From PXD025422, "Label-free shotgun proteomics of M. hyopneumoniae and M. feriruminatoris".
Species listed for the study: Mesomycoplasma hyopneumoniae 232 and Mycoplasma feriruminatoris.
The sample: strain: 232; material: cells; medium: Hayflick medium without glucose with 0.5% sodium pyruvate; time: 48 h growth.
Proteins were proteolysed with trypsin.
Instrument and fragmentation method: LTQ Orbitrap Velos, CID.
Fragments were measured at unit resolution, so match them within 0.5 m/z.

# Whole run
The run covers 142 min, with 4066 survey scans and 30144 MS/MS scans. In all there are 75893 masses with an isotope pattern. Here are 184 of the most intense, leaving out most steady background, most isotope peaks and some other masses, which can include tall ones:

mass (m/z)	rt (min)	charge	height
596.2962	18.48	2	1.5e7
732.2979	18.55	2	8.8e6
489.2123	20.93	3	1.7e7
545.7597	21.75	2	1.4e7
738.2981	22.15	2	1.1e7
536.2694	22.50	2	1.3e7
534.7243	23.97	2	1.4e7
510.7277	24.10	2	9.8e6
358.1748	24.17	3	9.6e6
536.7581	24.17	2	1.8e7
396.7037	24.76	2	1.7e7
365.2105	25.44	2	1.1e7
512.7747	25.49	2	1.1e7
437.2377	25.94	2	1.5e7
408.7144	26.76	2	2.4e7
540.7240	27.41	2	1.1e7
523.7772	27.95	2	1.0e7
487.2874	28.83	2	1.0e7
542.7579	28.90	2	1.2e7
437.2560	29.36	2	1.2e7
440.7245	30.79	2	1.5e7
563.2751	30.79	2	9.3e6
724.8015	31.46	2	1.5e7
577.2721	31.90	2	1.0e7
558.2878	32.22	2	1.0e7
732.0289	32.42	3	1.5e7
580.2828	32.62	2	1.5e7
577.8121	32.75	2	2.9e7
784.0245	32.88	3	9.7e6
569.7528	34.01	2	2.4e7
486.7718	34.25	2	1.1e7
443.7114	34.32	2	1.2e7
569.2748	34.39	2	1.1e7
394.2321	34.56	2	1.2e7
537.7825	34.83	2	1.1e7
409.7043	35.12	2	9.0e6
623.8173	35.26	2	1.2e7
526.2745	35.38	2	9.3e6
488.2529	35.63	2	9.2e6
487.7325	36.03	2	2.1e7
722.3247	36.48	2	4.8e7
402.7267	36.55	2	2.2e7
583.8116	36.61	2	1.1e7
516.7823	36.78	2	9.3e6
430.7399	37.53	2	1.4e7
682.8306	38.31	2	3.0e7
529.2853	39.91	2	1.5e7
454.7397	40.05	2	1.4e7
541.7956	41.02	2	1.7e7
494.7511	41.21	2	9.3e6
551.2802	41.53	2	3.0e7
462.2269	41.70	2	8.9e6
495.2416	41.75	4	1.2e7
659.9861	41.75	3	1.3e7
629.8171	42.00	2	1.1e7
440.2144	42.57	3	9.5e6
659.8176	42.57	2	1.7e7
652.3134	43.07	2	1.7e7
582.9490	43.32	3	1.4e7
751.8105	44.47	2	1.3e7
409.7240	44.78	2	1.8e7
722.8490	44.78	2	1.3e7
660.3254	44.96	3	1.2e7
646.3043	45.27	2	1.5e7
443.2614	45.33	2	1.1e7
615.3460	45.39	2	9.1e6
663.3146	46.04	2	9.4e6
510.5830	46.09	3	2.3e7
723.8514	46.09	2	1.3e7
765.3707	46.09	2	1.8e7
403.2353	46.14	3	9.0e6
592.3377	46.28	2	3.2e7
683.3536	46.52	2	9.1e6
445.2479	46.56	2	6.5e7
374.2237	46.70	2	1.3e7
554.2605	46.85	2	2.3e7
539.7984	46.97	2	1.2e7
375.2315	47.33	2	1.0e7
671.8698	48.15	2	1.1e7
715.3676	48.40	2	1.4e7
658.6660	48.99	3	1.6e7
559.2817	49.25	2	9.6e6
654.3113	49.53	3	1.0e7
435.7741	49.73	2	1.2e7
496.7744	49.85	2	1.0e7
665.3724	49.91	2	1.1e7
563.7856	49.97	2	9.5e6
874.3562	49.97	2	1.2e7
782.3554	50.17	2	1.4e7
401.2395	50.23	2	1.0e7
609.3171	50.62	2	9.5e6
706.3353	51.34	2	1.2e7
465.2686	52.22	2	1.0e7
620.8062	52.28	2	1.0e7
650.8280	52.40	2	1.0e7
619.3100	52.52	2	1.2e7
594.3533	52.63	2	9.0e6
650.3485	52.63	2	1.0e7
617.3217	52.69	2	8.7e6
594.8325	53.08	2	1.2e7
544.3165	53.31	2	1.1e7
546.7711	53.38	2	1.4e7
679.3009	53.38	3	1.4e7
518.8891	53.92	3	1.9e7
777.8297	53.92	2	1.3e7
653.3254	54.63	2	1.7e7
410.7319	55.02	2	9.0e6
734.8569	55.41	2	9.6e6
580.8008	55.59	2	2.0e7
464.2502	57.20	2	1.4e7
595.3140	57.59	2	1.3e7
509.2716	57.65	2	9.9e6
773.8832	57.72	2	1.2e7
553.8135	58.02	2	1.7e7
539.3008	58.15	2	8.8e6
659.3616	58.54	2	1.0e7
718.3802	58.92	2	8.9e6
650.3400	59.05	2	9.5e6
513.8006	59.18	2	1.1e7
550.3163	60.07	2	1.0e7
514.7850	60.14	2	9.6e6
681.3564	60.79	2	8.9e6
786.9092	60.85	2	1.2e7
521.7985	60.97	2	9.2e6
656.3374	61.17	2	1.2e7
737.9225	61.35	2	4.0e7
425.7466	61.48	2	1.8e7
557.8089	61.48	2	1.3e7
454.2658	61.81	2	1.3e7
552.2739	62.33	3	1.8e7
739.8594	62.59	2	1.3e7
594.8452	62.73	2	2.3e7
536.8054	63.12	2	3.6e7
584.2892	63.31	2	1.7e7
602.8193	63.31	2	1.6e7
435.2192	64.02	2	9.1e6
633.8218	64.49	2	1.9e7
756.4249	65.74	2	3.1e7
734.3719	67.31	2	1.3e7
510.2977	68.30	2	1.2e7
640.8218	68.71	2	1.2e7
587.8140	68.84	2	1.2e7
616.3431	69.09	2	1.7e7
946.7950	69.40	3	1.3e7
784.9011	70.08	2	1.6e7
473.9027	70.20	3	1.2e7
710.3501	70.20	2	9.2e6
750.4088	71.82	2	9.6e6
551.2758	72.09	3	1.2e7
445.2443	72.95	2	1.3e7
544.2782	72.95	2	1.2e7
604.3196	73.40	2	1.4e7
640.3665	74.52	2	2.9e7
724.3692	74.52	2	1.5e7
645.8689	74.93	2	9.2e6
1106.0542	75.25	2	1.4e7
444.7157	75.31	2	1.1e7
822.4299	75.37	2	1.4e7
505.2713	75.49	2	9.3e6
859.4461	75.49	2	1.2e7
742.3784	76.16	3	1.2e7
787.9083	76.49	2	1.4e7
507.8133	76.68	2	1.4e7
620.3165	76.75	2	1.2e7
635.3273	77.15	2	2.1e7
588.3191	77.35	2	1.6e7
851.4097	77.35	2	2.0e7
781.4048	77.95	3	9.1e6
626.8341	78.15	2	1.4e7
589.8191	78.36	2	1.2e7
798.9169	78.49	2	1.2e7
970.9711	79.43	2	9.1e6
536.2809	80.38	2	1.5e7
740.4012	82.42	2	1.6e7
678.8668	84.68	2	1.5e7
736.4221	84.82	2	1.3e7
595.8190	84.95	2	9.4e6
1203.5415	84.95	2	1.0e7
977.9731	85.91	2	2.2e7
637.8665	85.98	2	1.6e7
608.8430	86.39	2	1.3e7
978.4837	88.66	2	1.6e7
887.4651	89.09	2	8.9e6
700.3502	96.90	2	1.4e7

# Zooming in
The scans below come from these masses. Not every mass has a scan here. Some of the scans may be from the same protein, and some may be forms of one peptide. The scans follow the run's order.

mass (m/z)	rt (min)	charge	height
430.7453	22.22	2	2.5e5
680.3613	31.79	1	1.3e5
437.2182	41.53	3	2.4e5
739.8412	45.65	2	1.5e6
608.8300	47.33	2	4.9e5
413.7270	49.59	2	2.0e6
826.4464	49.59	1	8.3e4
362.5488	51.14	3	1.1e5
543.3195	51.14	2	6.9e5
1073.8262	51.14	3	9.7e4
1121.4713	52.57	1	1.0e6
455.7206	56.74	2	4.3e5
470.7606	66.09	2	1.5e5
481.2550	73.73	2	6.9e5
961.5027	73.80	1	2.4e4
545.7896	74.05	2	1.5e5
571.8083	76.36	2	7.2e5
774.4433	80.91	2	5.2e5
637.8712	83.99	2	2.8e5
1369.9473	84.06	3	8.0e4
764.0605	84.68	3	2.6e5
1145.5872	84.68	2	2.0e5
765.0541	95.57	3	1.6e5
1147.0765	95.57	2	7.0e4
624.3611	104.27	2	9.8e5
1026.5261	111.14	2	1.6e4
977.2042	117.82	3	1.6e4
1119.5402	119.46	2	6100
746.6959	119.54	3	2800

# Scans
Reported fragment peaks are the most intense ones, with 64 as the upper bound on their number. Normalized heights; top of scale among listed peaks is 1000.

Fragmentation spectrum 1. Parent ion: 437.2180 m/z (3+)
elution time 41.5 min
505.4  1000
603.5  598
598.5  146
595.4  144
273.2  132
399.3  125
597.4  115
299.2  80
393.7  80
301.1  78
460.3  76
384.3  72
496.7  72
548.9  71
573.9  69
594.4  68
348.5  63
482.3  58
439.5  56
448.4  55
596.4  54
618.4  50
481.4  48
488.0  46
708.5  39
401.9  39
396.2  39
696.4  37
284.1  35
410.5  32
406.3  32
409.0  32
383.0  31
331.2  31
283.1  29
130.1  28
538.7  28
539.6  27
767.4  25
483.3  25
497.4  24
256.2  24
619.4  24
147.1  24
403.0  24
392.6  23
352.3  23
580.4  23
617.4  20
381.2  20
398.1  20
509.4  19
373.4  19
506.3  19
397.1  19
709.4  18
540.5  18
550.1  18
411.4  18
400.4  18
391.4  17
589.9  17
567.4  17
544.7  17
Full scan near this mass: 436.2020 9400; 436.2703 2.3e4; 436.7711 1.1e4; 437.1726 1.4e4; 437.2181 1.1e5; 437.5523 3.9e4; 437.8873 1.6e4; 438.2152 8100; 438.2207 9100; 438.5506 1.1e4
Assignments: y3 (331.2) | y4 (460.3) | y5 (597.4) | y7 (767.4) | y7^2 (384.3) | y8^2 (448.4) | y9^2 (505.4) | y10^2 (598.5) | y10^3 (399.3) | b2 (301.1) | b2-H2O (283.1) | a2 (273.2)
Top hit: NWNQAVHEGVR
Probability correct: 99%

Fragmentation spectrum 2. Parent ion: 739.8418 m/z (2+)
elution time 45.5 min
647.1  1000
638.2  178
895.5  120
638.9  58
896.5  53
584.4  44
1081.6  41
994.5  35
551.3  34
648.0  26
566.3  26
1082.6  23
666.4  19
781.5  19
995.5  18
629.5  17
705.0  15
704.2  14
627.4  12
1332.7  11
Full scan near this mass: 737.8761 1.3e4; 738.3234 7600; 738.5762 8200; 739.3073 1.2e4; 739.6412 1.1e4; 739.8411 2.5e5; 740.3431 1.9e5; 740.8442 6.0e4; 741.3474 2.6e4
Assignments: y5 (551.3) | y6 (666.4) | y8 (895.5) | y9 (994.5) | y10 (1081.6) | y12^2 (647.1) | b6 (584.4) | b13 (1332.7) | y12-H2O^2 (638.2) | b6-H2O (566.3) | y8 isotope (896.5) | y9 isotope (995.5) | y10 isotope (1082.6)
Top hit: ADPNSVNDDYGAIK
Probability correct: 99%

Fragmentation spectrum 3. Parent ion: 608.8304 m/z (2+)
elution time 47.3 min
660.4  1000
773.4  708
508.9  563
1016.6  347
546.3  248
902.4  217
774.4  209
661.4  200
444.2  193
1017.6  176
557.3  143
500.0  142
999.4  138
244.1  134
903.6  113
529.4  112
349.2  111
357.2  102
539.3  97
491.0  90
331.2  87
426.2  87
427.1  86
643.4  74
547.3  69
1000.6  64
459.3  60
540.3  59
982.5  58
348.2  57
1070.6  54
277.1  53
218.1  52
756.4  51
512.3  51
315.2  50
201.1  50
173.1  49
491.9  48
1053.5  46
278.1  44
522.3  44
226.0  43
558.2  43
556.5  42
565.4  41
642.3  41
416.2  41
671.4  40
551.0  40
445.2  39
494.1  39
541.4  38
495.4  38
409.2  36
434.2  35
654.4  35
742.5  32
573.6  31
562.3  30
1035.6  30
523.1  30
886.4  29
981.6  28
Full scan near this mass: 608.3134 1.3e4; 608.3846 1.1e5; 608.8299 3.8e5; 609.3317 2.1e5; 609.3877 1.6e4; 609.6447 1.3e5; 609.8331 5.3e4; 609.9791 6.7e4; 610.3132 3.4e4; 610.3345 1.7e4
Assignments: y2 (218.1) | y3 (331.2) | y4 (459.3) | y5 (546.3) | y6 (660.4) | y7 (773.4) | y8 (902.4) | y9 (1016.6) | y9^2 (508.9) | y10^2 (565.4) | b3 (315.2) | b4 (444.2) | b5 (557.3) | b6 (671.4) | b8 (886.4) | b9 (999.4) | b10 (1070.6) | y6-H2O (642.3) | y7-NH3 (756.4) | y9-H2O^2 (500.0) | b4-H2O (426.2) | b5-H2O (539.3) | b9-NH3 (982.5) | b10-NH3 (1053.5) | a2 (173.1) | a4 (416.2) | b4 isotope (445.2) | y5 isotope (547.3) | b5 isotope (558.2) | y6 isotope (661.4) | y7 isotope (774.4) | y8 isotope (903.6) | b9 isotope (1000.6) | y9 isotope (1017.6)
Top hit: SLNEINSQIAK
Probability correct: 99%

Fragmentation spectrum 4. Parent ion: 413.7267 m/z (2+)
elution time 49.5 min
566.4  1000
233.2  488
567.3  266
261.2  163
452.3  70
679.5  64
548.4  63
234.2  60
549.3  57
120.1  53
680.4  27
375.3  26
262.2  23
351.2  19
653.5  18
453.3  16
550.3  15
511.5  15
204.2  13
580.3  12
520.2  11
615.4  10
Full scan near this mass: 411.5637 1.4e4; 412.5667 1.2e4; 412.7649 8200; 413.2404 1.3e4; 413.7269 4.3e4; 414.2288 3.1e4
Assignments: y2 (204.2) | y3 (351.2) | y4 (452.3) | y5 (566.4) | y6 (679.5) | b2 (261.2) | b3 (375.3) | b6 (680.4) | y5-H2O (548.4) | a2 (233.2) | y4 isotope (453.3) | y5 isotope (567.3)
Top hit: FINTFGK
Probability correct: 99%

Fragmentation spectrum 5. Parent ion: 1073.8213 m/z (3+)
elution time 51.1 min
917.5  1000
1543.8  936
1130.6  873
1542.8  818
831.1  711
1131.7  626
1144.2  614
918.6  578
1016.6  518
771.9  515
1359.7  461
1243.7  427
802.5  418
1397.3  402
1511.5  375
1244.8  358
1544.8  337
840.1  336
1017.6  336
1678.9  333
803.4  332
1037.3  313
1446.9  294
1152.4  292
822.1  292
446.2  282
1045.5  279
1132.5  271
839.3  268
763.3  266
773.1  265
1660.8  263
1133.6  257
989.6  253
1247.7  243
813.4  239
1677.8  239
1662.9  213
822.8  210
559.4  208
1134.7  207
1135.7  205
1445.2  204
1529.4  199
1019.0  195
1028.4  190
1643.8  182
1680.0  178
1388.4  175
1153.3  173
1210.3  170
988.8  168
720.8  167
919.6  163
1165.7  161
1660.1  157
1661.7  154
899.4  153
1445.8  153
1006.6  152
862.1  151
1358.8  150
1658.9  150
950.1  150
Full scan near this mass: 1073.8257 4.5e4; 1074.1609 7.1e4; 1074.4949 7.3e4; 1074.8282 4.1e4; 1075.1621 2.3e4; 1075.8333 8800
Assignments: y5 (559.4) | y7 (802.5) | y8 (917.5) | y9 (1016.6) | y10 (1130.6) | y11 (1243.7) | y12 (1358.8) | y13 (1445.8) | y14 (1542.8) | y14^2 (771.9) | b11 (1247.7) | b15 (1677.8) | b15^2 (839.3) | b19^2 (1045.5) | b21^2 (1152.4) | b15-NH3 (1660.8) | y4 or b8^2 (446.2) | y8-H2O or y24^3 (899.4) | y8 isotope (918.6) | y9 isotope (1017.6) | y10 isotope (1131.7) | y11 isotope (1244.8) | y14 isotope (1543.8) | b15-NH3 isotope (1661.7)
Top hit: AQNNPHQTNQNNTTNPSDLNVDNEINNAK
Probability correct: 90%

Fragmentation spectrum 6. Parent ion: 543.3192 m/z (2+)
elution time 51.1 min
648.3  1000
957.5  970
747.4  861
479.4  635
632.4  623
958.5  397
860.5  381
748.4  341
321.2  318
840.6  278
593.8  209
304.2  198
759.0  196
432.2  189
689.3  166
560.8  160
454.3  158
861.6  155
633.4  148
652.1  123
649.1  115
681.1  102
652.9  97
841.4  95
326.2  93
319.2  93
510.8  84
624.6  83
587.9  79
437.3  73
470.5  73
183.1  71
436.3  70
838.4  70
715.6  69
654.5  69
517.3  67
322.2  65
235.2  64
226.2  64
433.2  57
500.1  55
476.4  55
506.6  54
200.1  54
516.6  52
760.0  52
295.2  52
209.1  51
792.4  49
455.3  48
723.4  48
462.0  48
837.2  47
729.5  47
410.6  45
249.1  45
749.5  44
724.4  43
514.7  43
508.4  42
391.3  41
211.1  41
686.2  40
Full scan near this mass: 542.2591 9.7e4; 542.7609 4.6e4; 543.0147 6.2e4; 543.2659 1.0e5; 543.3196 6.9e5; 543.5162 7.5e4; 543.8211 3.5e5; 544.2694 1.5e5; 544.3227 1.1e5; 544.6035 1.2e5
Assignments: y3 (319.2) | y4 (432.2) | y6 (632.4) | y7 (747.4) | y8 (860.5) | y9 (957.5) | y9^2 (479.4) | b2 (226.2) | b4 (454.3) | b6 (654.5) | b2-NH3 (209.1) | b3-H2O (321.2) | b4-H2O (436.3) | b4-NH3 (437.3) | y4 isotope (433.2) | b4 isotope (455.3) | y6 isotope (633.4) | y7 isotope (748.4) | y8 isotope (861.6) | y9 isotope (958.5)
Top hit: KPLDSIISGR
Probability correct: 95%

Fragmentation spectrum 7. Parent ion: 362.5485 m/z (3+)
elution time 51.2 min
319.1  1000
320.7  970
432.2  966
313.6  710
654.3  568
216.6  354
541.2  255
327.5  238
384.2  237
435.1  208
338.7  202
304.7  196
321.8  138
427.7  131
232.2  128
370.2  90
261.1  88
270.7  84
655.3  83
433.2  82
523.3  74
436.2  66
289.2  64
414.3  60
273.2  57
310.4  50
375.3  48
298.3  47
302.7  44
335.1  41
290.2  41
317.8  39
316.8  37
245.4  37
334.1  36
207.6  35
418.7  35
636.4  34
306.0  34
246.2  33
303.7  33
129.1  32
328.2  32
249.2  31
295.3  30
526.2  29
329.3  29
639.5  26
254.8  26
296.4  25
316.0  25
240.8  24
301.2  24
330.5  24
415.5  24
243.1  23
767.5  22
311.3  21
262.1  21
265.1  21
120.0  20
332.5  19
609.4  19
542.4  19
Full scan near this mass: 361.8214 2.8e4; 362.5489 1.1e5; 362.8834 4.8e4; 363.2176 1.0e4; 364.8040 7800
Same neutral mass as scan 6, in a different charge state and at about the same time. The peaks in common include that scan's b6, y3 and y4.
Assignments: y2 (232.2) | y3 (319.1) | y4 (432.2) | y4^2 (216.6) | y5^2 (273.2) | y6^2 (316.8) | b5 (541.2) | b6 (654.3) | b6^2 (327.5) | b7 (767.5) | b7^2 (384.2) | b8^2 (427.7) | b6-H2O (636.4) | y4 isotope (433.2) | b5 isotope (542.4) | b6 isotope (655.3)
Top hit: KPLDSIISGR
Probability correct: 95%

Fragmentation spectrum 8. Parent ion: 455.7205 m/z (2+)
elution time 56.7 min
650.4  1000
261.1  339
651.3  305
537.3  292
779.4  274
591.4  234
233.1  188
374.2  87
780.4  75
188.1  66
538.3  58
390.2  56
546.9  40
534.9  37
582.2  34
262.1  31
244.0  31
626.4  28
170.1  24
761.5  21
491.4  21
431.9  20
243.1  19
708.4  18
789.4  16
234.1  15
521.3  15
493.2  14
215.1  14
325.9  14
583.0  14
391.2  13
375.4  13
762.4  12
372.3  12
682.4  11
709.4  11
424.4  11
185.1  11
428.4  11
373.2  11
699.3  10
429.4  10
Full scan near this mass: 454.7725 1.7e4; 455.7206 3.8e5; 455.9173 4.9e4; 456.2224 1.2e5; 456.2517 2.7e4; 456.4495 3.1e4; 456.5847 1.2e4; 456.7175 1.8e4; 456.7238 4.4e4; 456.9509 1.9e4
Assignments: y3 (390.2) | y4 (537.3) | y5 (650.4) | y6 (779.4) | b2 (261.1) | b3 (374.2) | y6-H2O (761.5) | b2-NH3 (244.0) | a2 (233.1) | y3 isotope (391.2) | y4 isotope (538.3) | y5 isotope (651.3) | y6 isotope (780.4)
Top hit: MELFNEK
Probability correct: 98%

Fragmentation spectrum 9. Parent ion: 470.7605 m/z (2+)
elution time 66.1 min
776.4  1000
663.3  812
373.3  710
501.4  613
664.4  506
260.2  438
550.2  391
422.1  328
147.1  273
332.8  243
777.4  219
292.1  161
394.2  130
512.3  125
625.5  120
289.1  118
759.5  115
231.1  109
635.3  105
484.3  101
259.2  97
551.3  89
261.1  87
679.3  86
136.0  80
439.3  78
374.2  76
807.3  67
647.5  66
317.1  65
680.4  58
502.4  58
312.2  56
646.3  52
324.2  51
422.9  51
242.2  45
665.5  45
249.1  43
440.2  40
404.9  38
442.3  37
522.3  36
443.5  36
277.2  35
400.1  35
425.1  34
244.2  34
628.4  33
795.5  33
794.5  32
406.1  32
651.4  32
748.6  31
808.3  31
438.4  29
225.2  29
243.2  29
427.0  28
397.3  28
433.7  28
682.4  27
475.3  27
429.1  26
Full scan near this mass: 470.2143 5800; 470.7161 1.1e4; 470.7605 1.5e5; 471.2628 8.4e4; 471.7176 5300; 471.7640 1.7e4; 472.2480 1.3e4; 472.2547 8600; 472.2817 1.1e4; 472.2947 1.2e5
Assignments: y1 (147.1) | y2 (260.2) | y3 (373.3) | y4 (501.4) | y5 (664.4) | y5^2 (332.8) | b2 (277.2) | b3 (440.2) | y4-NH3 (484.3) | b2-H2O (259.2) | b3-H2O (422.1) | b4-H2O (550.2) | b5-H2O (663.3) | b6-H2O (776.4) | a2 (249.1) | Imm-Y (136.0) | y3 isotope (374.2) | y4 isotope (502.4) | b4-H2O isotope (551.3) | y5 isotope (665.5)
Top hit: EFYQIIK
Probability correct: 95%

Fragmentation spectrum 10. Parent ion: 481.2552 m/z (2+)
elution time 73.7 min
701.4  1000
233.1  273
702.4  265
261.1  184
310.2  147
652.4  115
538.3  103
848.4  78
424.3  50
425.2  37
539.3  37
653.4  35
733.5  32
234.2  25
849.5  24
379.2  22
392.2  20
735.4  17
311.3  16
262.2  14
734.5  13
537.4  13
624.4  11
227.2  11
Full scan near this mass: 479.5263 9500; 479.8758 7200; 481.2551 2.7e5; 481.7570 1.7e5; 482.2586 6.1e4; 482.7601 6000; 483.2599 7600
Assignments: y2 (310.2) | y4 (538.3) | y5 (701.4) | y6 (848.4) | b2 (261.1) | b3 (424.3) | b4 (537.4) | b5 (652.4) | a2 (233.1) | y4 isotope (539.3) | b5 isotope (653.4) | y5 isotope (702.4) | y6 isotope (849.5)
Top hit: LFYIDYK
Probability correct: 99%

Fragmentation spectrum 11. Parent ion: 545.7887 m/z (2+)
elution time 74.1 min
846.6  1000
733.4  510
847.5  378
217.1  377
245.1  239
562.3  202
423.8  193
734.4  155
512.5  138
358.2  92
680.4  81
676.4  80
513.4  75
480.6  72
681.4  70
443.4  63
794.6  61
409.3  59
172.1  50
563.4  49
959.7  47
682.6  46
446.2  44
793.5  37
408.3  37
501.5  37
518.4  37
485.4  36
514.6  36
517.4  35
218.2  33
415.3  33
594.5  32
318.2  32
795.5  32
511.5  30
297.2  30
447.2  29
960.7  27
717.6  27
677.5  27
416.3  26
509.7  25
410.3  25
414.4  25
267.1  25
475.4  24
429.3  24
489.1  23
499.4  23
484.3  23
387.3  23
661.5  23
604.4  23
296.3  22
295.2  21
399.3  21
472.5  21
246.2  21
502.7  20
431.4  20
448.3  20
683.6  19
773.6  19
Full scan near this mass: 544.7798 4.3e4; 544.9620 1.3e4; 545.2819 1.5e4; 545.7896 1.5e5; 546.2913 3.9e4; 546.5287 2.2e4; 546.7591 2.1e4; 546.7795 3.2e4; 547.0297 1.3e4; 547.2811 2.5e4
Assignments: y3 (318.2) | y5 (562.3) | y6 (676.4) | y7 (733.4) | y8 (846.6) | y8^2 (423.8) | y9 (959.7) | b2 (245.1) | b3 (358.2) | b4 (415.3) | b7 (773.6) | a2 (217.1) | a4 (387.3) | y5 isotope (563.4) | y6 isotope (677.5) | y7 isotope (734.4) | y8 isotope (847.5) | y9 isotope (960.7)
Top hit: MILGNPFGNK
Probability correct: 99%

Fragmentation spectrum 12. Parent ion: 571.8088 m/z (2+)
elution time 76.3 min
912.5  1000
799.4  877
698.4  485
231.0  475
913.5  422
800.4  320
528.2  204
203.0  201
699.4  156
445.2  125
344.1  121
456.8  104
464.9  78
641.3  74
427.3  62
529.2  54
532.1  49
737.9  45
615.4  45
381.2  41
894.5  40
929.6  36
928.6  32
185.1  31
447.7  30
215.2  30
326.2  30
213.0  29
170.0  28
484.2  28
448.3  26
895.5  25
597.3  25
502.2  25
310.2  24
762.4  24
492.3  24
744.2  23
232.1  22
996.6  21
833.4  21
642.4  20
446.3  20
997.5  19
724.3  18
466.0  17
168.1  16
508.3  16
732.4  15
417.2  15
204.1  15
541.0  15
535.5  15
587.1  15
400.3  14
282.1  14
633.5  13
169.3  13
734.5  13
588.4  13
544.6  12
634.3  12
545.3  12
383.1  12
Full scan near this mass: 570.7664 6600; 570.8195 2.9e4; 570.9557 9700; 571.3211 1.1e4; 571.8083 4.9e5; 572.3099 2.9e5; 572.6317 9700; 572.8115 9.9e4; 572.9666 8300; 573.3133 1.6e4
Assignments: y2 (310.2) | y3 (381.2) | y4 (528.2) | y5 (641.3) | y6 (698.4) | y7 (799.4) | y8 (912.5) | y8^2 (456.8) | b2 (231.0) | b3 (344.1) | b4 (445.2) | b5 (502.2) | b6 (615.4) | b7 (762.4) | b8 (833.4) | y8-H2O (894.5) | b2-H2O (213.0) | b3-H2O (326.2) | b4-H2O (427.3) | b5-H2O (484.2) | b6-H2O (597.3) | a2 (203.0) | b4 isotope (446.3) | y4 isotope (529.2) | y5 isotope (642.4) | y6 isotope (699.4) | y7 isotope (800.4) | y8 isotope (913.5)
Top hit: TEITGIFAYK
Probability correct: 99%

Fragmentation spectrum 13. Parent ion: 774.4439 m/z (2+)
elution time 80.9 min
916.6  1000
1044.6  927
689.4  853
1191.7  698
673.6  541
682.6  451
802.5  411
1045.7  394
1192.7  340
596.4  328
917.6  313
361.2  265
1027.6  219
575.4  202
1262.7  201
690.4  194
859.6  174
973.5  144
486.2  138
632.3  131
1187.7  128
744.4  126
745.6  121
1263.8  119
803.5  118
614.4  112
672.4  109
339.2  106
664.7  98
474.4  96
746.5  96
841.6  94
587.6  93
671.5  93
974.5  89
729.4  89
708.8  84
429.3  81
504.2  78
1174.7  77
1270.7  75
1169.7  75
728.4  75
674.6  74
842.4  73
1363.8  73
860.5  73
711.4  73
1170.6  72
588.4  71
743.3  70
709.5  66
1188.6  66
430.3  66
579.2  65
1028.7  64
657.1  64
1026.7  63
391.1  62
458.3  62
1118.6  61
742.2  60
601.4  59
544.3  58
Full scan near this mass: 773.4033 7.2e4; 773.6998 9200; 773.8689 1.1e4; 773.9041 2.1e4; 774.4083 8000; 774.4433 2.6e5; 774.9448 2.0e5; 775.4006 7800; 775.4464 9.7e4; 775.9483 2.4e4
Assignments: y3 (361.2) | y4 (474.4) | y5 (575.4) | y6 (689.4) | y7 (802.5) | y8 (916.6) | y9 (1044.6) | y10 (1191.7) | y10^2 (596.4) | y11 (1262.7) | y12 (1363.8) | y12^2 (682.6) | b5 (504.2) | b6 (632.3) | b8 (859.6) | b9 (973.5) | b11 (1187.7) | y6-H2O (671.5) | y6-NH3 (672.4) | y9-H2O (1026.7) | y9-NH3 (1027.6) | y10-NH3 (1174.7) | y10-H2O^2 (587.6) | y12-H2O^2 (673.6) | b4-H2O (339.2) | b5-H2O (486.2) | b6-H2O (614.4) | b7-H2O (728.4) | b7-NH3 (729.4) | b11-H2O (1169.7) | b12-H2O (1270.7) | y6 isotope (690.4) | y7 isotope (803.5) | b8 isotope (860.5) | y8 isotope (917.6) | b9 isotope (974.5) | y9-NH3 isotope (1028.7) | y9 isotope (1045.7) | b11 isotope (1188.6) | y10 isotope (1192.7) | y11 isotope (1263.8)
Top hit: IATAFQNINTLTLK
Probability correct: 99%

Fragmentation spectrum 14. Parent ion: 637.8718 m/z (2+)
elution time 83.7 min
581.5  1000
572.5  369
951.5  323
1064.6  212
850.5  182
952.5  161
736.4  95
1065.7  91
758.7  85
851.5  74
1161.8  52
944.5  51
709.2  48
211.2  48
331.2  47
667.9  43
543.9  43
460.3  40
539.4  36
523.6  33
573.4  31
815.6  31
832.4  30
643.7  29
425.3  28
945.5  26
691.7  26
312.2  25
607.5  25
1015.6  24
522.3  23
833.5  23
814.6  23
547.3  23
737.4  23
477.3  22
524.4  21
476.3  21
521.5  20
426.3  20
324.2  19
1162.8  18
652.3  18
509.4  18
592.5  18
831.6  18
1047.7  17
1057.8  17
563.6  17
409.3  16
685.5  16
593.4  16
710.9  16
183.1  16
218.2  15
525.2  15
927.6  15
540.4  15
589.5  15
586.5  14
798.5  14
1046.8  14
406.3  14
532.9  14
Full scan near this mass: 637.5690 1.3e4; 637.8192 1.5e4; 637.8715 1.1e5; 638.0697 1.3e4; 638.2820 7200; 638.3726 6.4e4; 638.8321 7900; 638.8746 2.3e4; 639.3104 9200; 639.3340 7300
Assignments: y2 (218.2) | y3 (331.2) | y4 (460.3) | y5^2 (312.2) | y6 (736.4) | y7 (850.5) | y8 (951.5) | y8^2 (476.3) | y9 (1064.6) | y10 (1161.8) | y10^2 (581.5) | b2 (211.2) | b4 (425.3) | b5 (539.4) | b7 (815.6) | b8 (944.5) | y7-H2O (832.4) | y10-H2O^2 (572.5) | b5-NH3 (522.3) | b5 isotope (540.4) | y6 isotope (737.4) | y7 isotope (851.5) | b8 isotope (945.5) | y8 isotope (952.5) | y9 isotope (1065.7) | y10 isotope (1162.8)
Top hit: LPLTNLYEIAK
Probability correct: 99%

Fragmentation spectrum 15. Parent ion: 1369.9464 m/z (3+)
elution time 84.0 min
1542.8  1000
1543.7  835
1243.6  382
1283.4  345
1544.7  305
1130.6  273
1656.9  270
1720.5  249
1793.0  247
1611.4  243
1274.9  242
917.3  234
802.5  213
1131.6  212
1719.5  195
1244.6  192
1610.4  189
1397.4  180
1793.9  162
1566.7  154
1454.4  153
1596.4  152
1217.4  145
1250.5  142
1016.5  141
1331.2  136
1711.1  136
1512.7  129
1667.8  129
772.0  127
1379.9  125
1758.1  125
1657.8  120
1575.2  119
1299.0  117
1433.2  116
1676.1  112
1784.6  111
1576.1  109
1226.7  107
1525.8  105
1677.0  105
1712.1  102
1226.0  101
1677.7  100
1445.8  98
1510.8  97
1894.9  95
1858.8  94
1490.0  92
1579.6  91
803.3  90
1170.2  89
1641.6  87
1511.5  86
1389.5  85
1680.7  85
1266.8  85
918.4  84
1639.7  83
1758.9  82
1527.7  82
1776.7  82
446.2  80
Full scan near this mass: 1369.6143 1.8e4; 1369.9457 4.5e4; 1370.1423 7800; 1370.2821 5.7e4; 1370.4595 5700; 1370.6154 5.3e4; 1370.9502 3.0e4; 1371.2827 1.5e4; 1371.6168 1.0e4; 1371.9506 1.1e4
Assignments: y4 (446.2) | y7 (802.5) | y8 (917.3) | y9 (1016.5) | y10 (1130.6) | y11 (1243.6) | y13 (1445.8) | y14 (1542.8) | y14^2 (772.0) | y15 (1657.8) | y25^2 (1397.4) | y26^2 (1454.4) | y27^2 (1511.5) | y28^2 (1575.2) | y30^2 (1676.1) | b14 (1677.7) | b21^2 (1226.0) | b22^2 (1283.4) | b25^2 (1433.2) | b26^2 (1490.0) | b28^2 (1596.4) | b30^2 or y31-H2O^2 (1711.1) | y7 isotope (803.3) | y8 isotope (918.4) | y10 isotope (1131.6) | y11 isotope (1244.6) | y14 isotope (1543.7)
Top hit: YMDIFSMAQNNPHQTNQNNTTN[Deamidated]PSDLNVDNEINNAK
Probability correct: 35%
Alternatives: YMDIFSMAQNNPHQTN[Deamidated]QNNTTNPSDLNVDNEINNAK (prob. 15%); YMDIFSMAQNNPHQTNQN[Deamidated]NTTNPSDLNVDNEINNAK (prob. 15%); YMDIFSMAQNNPHQTNQNN[Deamidated]TTNPSDLNVDNEINNAK (prob. 10%)

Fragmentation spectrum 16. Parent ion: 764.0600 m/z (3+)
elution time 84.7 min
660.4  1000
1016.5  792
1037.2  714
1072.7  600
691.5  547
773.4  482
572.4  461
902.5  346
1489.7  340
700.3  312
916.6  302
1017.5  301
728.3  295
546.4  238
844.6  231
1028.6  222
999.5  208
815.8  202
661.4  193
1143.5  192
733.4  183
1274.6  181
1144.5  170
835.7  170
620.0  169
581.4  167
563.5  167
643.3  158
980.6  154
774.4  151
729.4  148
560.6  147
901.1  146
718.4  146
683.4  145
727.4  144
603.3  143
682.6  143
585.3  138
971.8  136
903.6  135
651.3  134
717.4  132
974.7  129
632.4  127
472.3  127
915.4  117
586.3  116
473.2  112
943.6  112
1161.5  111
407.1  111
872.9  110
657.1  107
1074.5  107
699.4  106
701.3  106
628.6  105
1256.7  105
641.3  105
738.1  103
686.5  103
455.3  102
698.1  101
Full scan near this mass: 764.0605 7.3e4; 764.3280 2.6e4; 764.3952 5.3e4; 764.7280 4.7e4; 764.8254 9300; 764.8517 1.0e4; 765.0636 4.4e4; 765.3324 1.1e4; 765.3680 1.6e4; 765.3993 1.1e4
Against scan 3, this peptide measures about 1073.51 Da heavier. Recurring here: that scan's y5, y6, y7, y8 and y9.
Assignments: y5 (546.4) | y6 (660.4) | y7 (773.4) | y8 (902.5) | y9 (1016.5) | y15^2 (844.6) | y16^2 (901.1) | y17^2 (974.7) | b5 (603.3) | b6 (717.4) | b9 (1074.5) | b10 (1161.5) | b10^2 (581.4) | b11 (1274.6) | b14^2 (815.8) | b15^2 (872.9) | b16^2 (916.6) | b17^2 (980.6) | b18^2 (1037.2) | b19^2 (1072.7) | y6-NH3 (643.3) | y9-NH3 (999.5) | b4-H2O (472.3) | b5-H2O (585.3) | b6-H2O (699.4) | b10-H2O (1143.5) | b10-H2O^2 (572.4) | b11-H2O (1256.7) | y6 isotope (661.4) | y7 isotope (774.4) | y8 isotope (903.6) | y9 isotope (1017.5) | b10-H2O isotope (1144.5)
Top hit: QITFLNNENSLNEINSQIAK
Probability correct: 99%

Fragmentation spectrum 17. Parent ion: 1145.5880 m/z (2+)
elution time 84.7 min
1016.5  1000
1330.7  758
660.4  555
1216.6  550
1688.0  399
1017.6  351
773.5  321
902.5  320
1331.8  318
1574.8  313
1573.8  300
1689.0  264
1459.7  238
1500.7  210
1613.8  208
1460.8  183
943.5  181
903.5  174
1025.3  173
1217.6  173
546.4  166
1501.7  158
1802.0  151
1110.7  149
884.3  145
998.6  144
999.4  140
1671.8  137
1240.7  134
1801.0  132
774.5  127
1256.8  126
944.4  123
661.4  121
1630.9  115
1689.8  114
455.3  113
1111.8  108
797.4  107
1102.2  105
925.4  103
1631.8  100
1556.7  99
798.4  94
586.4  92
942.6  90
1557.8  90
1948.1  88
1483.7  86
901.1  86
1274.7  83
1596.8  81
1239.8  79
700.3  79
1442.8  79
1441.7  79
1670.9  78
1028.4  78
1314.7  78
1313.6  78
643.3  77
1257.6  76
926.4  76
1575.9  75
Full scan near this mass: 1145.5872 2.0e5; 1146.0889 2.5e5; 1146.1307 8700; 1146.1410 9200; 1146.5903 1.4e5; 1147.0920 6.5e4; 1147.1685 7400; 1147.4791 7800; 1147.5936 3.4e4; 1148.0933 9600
Same neutral mass as scan 16, in a different charge state and at about the same time. The peaks in common include that scan's b11, y5, y6, y7, y8, y9 and y16^2.
Assignments: y5 (546.4) | y6 (660.4) | y7 (773.5) | y8 (902.5) | y9 (1016.5) | y11 (1216.6) | y12 (1330.7) | y13 (1459.7) | y14 (1573.8) | y15 (1688.0) | y16 (1801.0) | y16^2 (901.1) | y17 (1948.1) | y18^2 (1025.3) | b11 (1274.7) | b14 (1630.9) | y6-NH3 (643.3) | y9-H2O (998.6) | y12-NH3 (1313.6) | y13-H2O (1441.7) | y13-NH3 (1442.8) | y14-NH3 (1556.7) | y15-NH3 (1670.9) | b5-NH3 (586.4) | b6-NH3 (700.3) | b8-H2O (942.6) | b8-NH3 (943.5) | b13-NH3 (1500.7) | b14-NH3 (1613.8) | y6 isotope (661.4) | y7 isotope (774.5) | y8 isotope (903.5) | b8-NH3 isotope (944.4) | y9 isotope (1017.6) | y11 isotope (1217.6) | y12-NH3 isotope (1314.7) | y12 isotope (1331.8) | y13 isotope (1460.8) | b13-NH3 isotope (1501.7) | y14-NH3 isotope (1557.8) | y14 isotope (1574.8) | b14 isotope (1631.8) | y15 isotope (1689.0) | y16 isotope (1802.0)
Top hit: QITFLNNENSLNEINSQIAK
Probability correct: 99%

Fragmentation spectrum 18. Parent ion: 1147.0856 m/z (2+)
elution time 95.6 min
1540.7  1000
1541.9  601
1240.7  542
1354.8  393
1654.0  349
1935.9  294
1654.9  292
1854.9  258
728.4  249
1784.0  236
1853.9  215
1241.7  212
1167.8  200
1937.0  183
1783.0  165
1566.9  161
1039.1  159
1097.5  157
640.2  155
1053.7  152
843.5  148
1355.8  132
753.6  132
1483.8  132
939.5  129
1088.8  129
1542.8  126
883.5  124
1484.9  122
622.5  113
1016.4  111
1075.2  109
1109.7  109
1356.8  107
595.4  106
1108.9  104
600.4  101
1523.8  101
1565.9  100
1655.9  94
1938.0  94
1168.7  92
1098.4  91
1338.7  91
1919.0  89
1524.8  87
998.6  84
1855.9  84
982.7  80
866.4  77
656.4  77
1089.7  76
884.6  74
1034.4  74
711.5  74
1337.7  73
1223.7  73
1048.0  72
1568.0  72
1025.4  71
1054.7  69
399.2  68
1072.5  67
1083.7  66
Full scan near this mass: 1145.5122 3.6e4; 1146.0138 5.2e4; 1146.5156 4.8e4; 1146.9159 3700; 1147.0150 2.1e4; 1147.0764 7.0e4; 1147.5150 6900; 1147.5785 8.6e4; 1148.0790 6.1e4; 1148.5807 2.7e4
Assignments: y5 (600.4) | y6 (728.4) | y7 (843.5) | y10 (1240.7) | y11 (1354.8) | y12 (1483.8) | y13 (1540.7) | y14 (1654.0) | y15 (1783.0) | y16 (1853.9) | b8 (753.6) | b11 (1053.7) | b12 (1167.8) | b15 (1565.9) | y6-NH3 (711.5) | y9-NH3 (1109.7) | y10-NH3 (1223.7) | y11-NH3 (1337.7) | y13-NH3 (1523.8) | b7-H2O (622.5) | b18-NH3 (1919.0) | b18 or y17-NH3 (1935.9) | b11 isotope (1054.7) | b12 isotope (1168.7) | y10 isotope (1241.7) | y11 isotope (1355.8) | y12 isotope (1484.9) | y13-NH3 isotope (1524.8) | y13 isotope (1541.9) | y14 isotope (1654.9) | y16 isotope (1854.9)
Top hit: IGGLVAEIGENNPWDQELNPK
Probability correct: 90%

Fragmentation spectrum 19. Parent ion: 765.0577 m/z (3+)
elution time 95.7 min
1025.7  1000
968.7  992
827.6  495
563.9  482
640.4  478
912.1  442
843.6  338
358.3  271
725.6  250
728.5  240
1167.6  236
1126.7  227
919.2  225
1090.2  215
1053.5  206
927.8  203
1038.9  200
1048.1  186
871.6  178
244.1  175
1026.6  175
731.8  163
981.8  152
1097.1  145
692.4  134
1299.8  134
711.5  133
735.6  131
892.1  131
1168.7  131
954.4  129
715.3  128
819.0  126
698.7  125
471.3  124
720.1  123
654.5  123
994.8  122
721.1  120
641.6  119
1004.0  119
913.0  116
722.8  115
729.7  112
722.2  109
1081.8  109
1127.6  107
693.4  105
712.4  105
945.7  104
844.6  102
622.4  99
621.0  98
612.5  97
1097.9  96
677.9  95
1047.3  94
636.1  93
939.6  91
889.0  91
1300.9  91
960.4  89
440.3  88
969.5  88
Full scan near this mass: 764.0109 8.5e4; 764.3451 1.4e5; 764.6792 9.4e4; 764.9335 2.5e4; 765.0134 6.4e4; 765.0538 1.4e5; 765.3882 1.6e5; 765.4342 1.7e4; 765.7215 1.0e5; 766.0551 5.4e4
Same neutral mass as scan 18, at another charge and at about the same time. The peaks in common include that scan's b11, b12, y6 and y7.
Assignments: y2 (244.1) | y3 (358.3) | y4 (471.3) | y6 (728.5) | y7 (843.6) | y9 (1126.7) | y9^2 (563.9) | y10^2 (621.0) | y11^2 (677.9) | y14^2 (827.6) | y15^2 (892.1) | y16^2 (927.8) | b5 (440.3) | b7 (640.4) | b10 (939.6) | b11 (1053.5) | b12 (1167.6) | b17^2 (912.1) | b18^2 (968.7) | b19^2 (1025.7) | y6-NH3 (711.5) | b7-H2O (622.4) | b7 isotope (641.6) | y6 isotope (729.7) | y7 isotope (844.6) | y9 isotope (1127.6) | b12 isotope (1168.7)
Top hit: IGGLVAEIGENNPWDQELNPK
Probability correct: 90%

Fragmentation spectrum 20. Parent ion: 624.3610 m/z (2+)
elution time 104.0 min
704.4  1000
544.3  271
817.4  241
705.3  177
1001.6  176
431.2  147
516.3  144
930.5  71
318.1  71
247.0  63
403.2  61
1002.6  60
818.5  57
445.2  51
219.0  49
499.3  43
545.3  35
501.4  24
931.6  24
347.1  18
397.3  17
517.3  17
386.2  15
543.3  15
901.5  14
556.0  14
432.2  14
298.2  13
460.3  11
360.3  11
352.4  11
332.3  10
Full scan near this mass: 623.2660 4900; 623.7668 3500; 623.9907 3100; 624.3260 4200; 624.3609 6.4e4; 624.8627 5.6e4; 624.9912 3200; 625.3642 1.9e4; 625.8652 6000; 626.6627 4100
Assignments: y3 (347.1) | y4 (460.3) | y6 (704.4) | y7 (817.4) | y9 (1001.6) | y9^2 (501.4) | b2 (247.0) | b3 (318.1) | b4 (431.2) | b5 (544.3) | b8 (901.5) | a2 (219.0) | a4 (403.2) | a5 (516.3) | b4 isotope (432.2) | b5 isotope (545.3) | y6 isotope (705.3) | y7 isotope (818.5) | y9 isotope (1002.6)
Top hit: FVALLPFIGDR
Probability correct: 99%

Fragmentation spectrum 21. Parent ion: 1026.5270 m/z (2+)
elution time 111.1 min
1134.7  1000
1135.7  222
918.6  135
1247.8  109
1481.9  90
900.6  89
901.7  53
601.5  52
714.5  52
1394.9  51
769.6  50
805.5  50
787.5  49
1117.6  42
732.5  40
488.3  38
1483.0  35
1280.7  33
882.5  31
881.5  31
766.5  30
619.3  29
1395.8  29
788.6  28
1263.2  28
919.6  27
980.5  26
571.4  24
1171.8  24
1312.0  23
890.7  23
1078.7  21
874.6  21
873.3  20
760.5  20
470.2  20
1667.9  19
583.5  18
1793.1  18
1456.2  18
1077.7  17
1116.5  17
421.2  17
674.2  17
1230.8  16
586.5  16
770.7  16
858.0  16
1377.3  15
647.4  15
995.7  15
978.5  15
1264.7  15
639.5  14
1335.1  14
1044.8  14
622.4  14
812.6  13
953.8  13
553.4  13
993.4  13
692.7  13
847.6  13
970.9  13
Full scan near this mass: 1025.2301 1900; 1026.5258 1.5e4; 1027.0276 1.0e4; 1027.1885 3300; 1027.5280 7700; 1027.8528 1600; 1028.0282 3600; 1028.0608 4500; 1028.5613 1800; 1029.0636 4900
Assignments: y6 (766.5) | y7 (881.5) | y8 (980.5) | y10 (1134.7) | y11 (1247.8) | y12 (1394.9) | y13 (1481.9) | b5 (571.4) | b7 (805.5) | b8 (918.6) | b11 (1171.8) | y10-NH3 (1117.6) | y13-H2O^2 (732.5) | b7-H2O (787.5) | b8-H2O (900.6) | a8 (890.7) | b8-H2O isotope (901.7) | b8 isotope (919.6) | y10 isotope (1135.7) | y12 isotope (1395.8) | y13 isotope (1483.0)
Top hit: SAILWSFIPGVDNYDLNK
Probability correct: 99%

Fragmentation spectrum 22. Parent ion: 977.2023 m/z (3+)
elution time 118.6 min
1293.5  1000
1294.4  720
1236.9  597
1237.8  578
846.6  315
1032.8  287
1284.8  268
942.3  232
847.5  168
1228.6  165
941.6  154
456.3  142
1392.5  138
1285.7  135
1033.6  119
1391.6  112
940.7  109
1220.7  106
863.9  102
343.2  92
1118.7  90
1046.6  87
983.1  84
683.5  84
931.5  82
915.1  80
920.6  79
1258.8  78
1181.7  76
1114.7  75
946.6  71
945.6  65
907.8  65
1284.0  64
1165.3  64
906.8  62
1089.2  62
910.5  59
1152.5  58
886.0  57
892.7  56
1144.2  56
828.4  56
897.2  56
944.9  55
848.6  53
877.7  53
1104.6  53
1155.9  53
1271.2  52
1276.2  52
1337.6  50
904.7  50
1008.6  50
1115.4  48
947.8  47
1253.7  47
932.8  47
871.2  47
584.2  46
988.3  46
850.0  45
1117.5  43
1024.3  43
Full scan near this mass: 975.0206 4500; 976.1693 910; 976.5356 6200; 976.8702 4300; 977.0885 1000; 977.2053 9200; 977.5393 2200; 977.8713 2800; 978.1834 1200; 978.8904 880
Assignments: none made
Top hit: no peptide assigned

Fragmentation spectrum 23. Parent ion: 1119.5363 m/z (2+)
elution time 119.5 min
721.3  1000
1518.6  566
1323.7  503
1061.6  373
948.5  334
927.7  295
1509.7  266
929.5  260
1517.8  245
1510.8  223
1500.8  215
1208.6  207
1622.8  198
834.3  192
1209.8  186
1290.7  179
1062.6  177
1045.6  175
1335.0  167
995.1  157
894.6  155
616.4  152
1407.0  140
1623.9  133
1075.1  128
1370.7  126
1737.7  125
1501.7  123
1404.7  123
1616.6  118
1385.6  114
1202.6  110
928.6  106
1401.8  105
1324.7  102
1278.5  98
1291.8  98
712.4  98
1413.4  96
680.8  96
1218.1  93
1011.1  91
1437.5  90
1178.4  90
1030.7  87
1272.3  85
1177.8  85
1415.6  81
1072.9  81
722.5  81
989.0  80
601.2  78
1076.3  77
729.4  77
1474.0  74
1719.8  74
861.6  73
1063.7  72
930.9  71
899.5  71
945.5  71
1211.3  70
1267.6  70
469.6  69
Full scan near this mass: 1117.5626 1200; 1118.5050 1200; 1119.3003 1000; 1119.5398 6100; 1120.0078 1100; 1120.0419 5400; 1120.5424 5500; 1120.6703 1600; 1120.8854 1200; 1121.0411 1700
Assignments: y6 (721.3) | y7 (834.3) | y8 (948.5) | y9 (1061.6) | y10 (1208.6) | y11 (1323.7) | y12 (1509.7) | y13 (1622.8) | y14 (1737.7) | b6 (616.4) | b7 (729.4) | b11 (1290.7) | b12 (1404.7) | b13 (1517.8) | y14-H2O (1719.8) | b7-NH3 (712.4) | b13-NH3 (1500.8) | y9 isotope (1062.6) | y10 isotope (1209.8) | b11 isotope (1291.8) | y11 isotope (1324.7) | b13-NH3 isotope (1501.7) | y12 isotope (1510.8) | y13 isotope (1623.9)
Top hit: LDSNADIWDFLNLPSNFEK
Probability correct: 99%

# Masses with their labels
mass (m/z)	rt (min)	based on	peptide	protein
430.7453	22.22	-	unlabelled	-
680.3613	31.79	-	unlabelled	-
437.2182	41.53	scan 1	NWNQAVHEGVR	mhp573
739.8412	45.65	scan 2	ADPNSVNDDYGAIK	mhp244
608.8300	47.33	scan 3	SLNEINSQIAK	mhp244
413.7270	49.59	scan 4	FINTFGK	rpsR
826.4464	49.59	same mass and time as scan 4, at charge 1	FINTFGK	rpsR
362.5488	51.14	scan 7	KPLDSIISGR	mhp244
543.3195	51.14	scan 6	KPLDSIISGR	mhp244
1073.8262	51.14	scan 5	AQNNPHQTNQNNTTNPSDLNVDNEINNAK	mhp359
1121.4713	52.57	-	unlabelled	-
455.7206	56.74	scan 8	MELFNEK	mhp573
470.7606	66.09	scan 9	EFYQIIK	mhp573
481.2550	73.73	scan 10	LFYIDYK	rpsR
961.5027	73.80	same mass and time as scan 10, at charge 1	LFYIDYK	rpsR
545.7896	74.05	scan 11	MILGNPFGNK	mhp359
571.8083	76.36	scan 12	TEITGIFAYK	mhp244
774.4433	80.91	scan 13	IATAFQNINTLTLK	mhp244
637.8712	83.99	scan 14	LPLTNLYEIAK	mhp359
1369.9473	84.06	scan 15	YMDIFSMAQNNPHQTNQNNTTN[Deamidated]PSDLNVDNEINNAK (only a guess)	mhp359, if the peptide is right
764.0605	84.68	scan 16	QITFLNNENSLNEINSQIAK	mhp244
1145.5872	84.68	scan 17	QITFLNNENSLNEINSQIAK	mhp244
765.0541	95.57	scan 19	IGGLVAEIGENNPWDQELNPK	mhp244
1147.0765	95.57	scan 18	IGGLVAEIGENNPWDQELNPK	mhp244
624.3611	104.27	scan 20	FVALLPFIGDR	rpsR
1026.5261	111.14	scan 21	SAILWSFIPGVDNYDLNK	mhp244
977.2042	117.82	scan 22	unlabelled	-
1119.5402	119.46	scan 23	LDSNADIWDFLNLPSNFEK	mhp244
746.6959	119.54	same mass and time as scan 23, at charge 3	LDSNADIWDFLNLPSNFEK	mhp244

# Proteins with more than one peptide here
- Scans 1, 8 and 9: 3 peptides of Ascorbate-specific PTS system EIIA component (mhp573, Q5ZZY4, Mesomycoplasma hyopneumoniae). These scans cover residues 1-7, 16-26 and 136-142 of its 151 residues.
- Scans 2, 3, 6, 7, 12, 13, 16, 17, 18, 19, 21 and 23: 9 peptides of DUF31 domain-containing protein (mhp244, Q601F8, Mesomycoplasma hyopneumoniae). These scans cover residues 77-107, 123-142, 150-167, 175-188, 214-223, 226-239 and 249-267 of its 983 residues.
- Scans 4, 10 and 20: 3 peptides of Small ribosomal subunit protein bS18 (rpsR, Q600Z8, Mesomycoplasma hyopneumoniae). These scans cover residues 21-27, 35-41 and 67-77 of its 87 residues.
- Scans 5, 11 and 14: 3 peptides of Rho termination factor-like N-terminal domain-containing protein (mhp359, Q600U5, Mesomycoplasma hyopneumoniae). These scans cover residues 1-10, 194-222 and 240-250 of its 278 residues. Scan 15 may belong here too.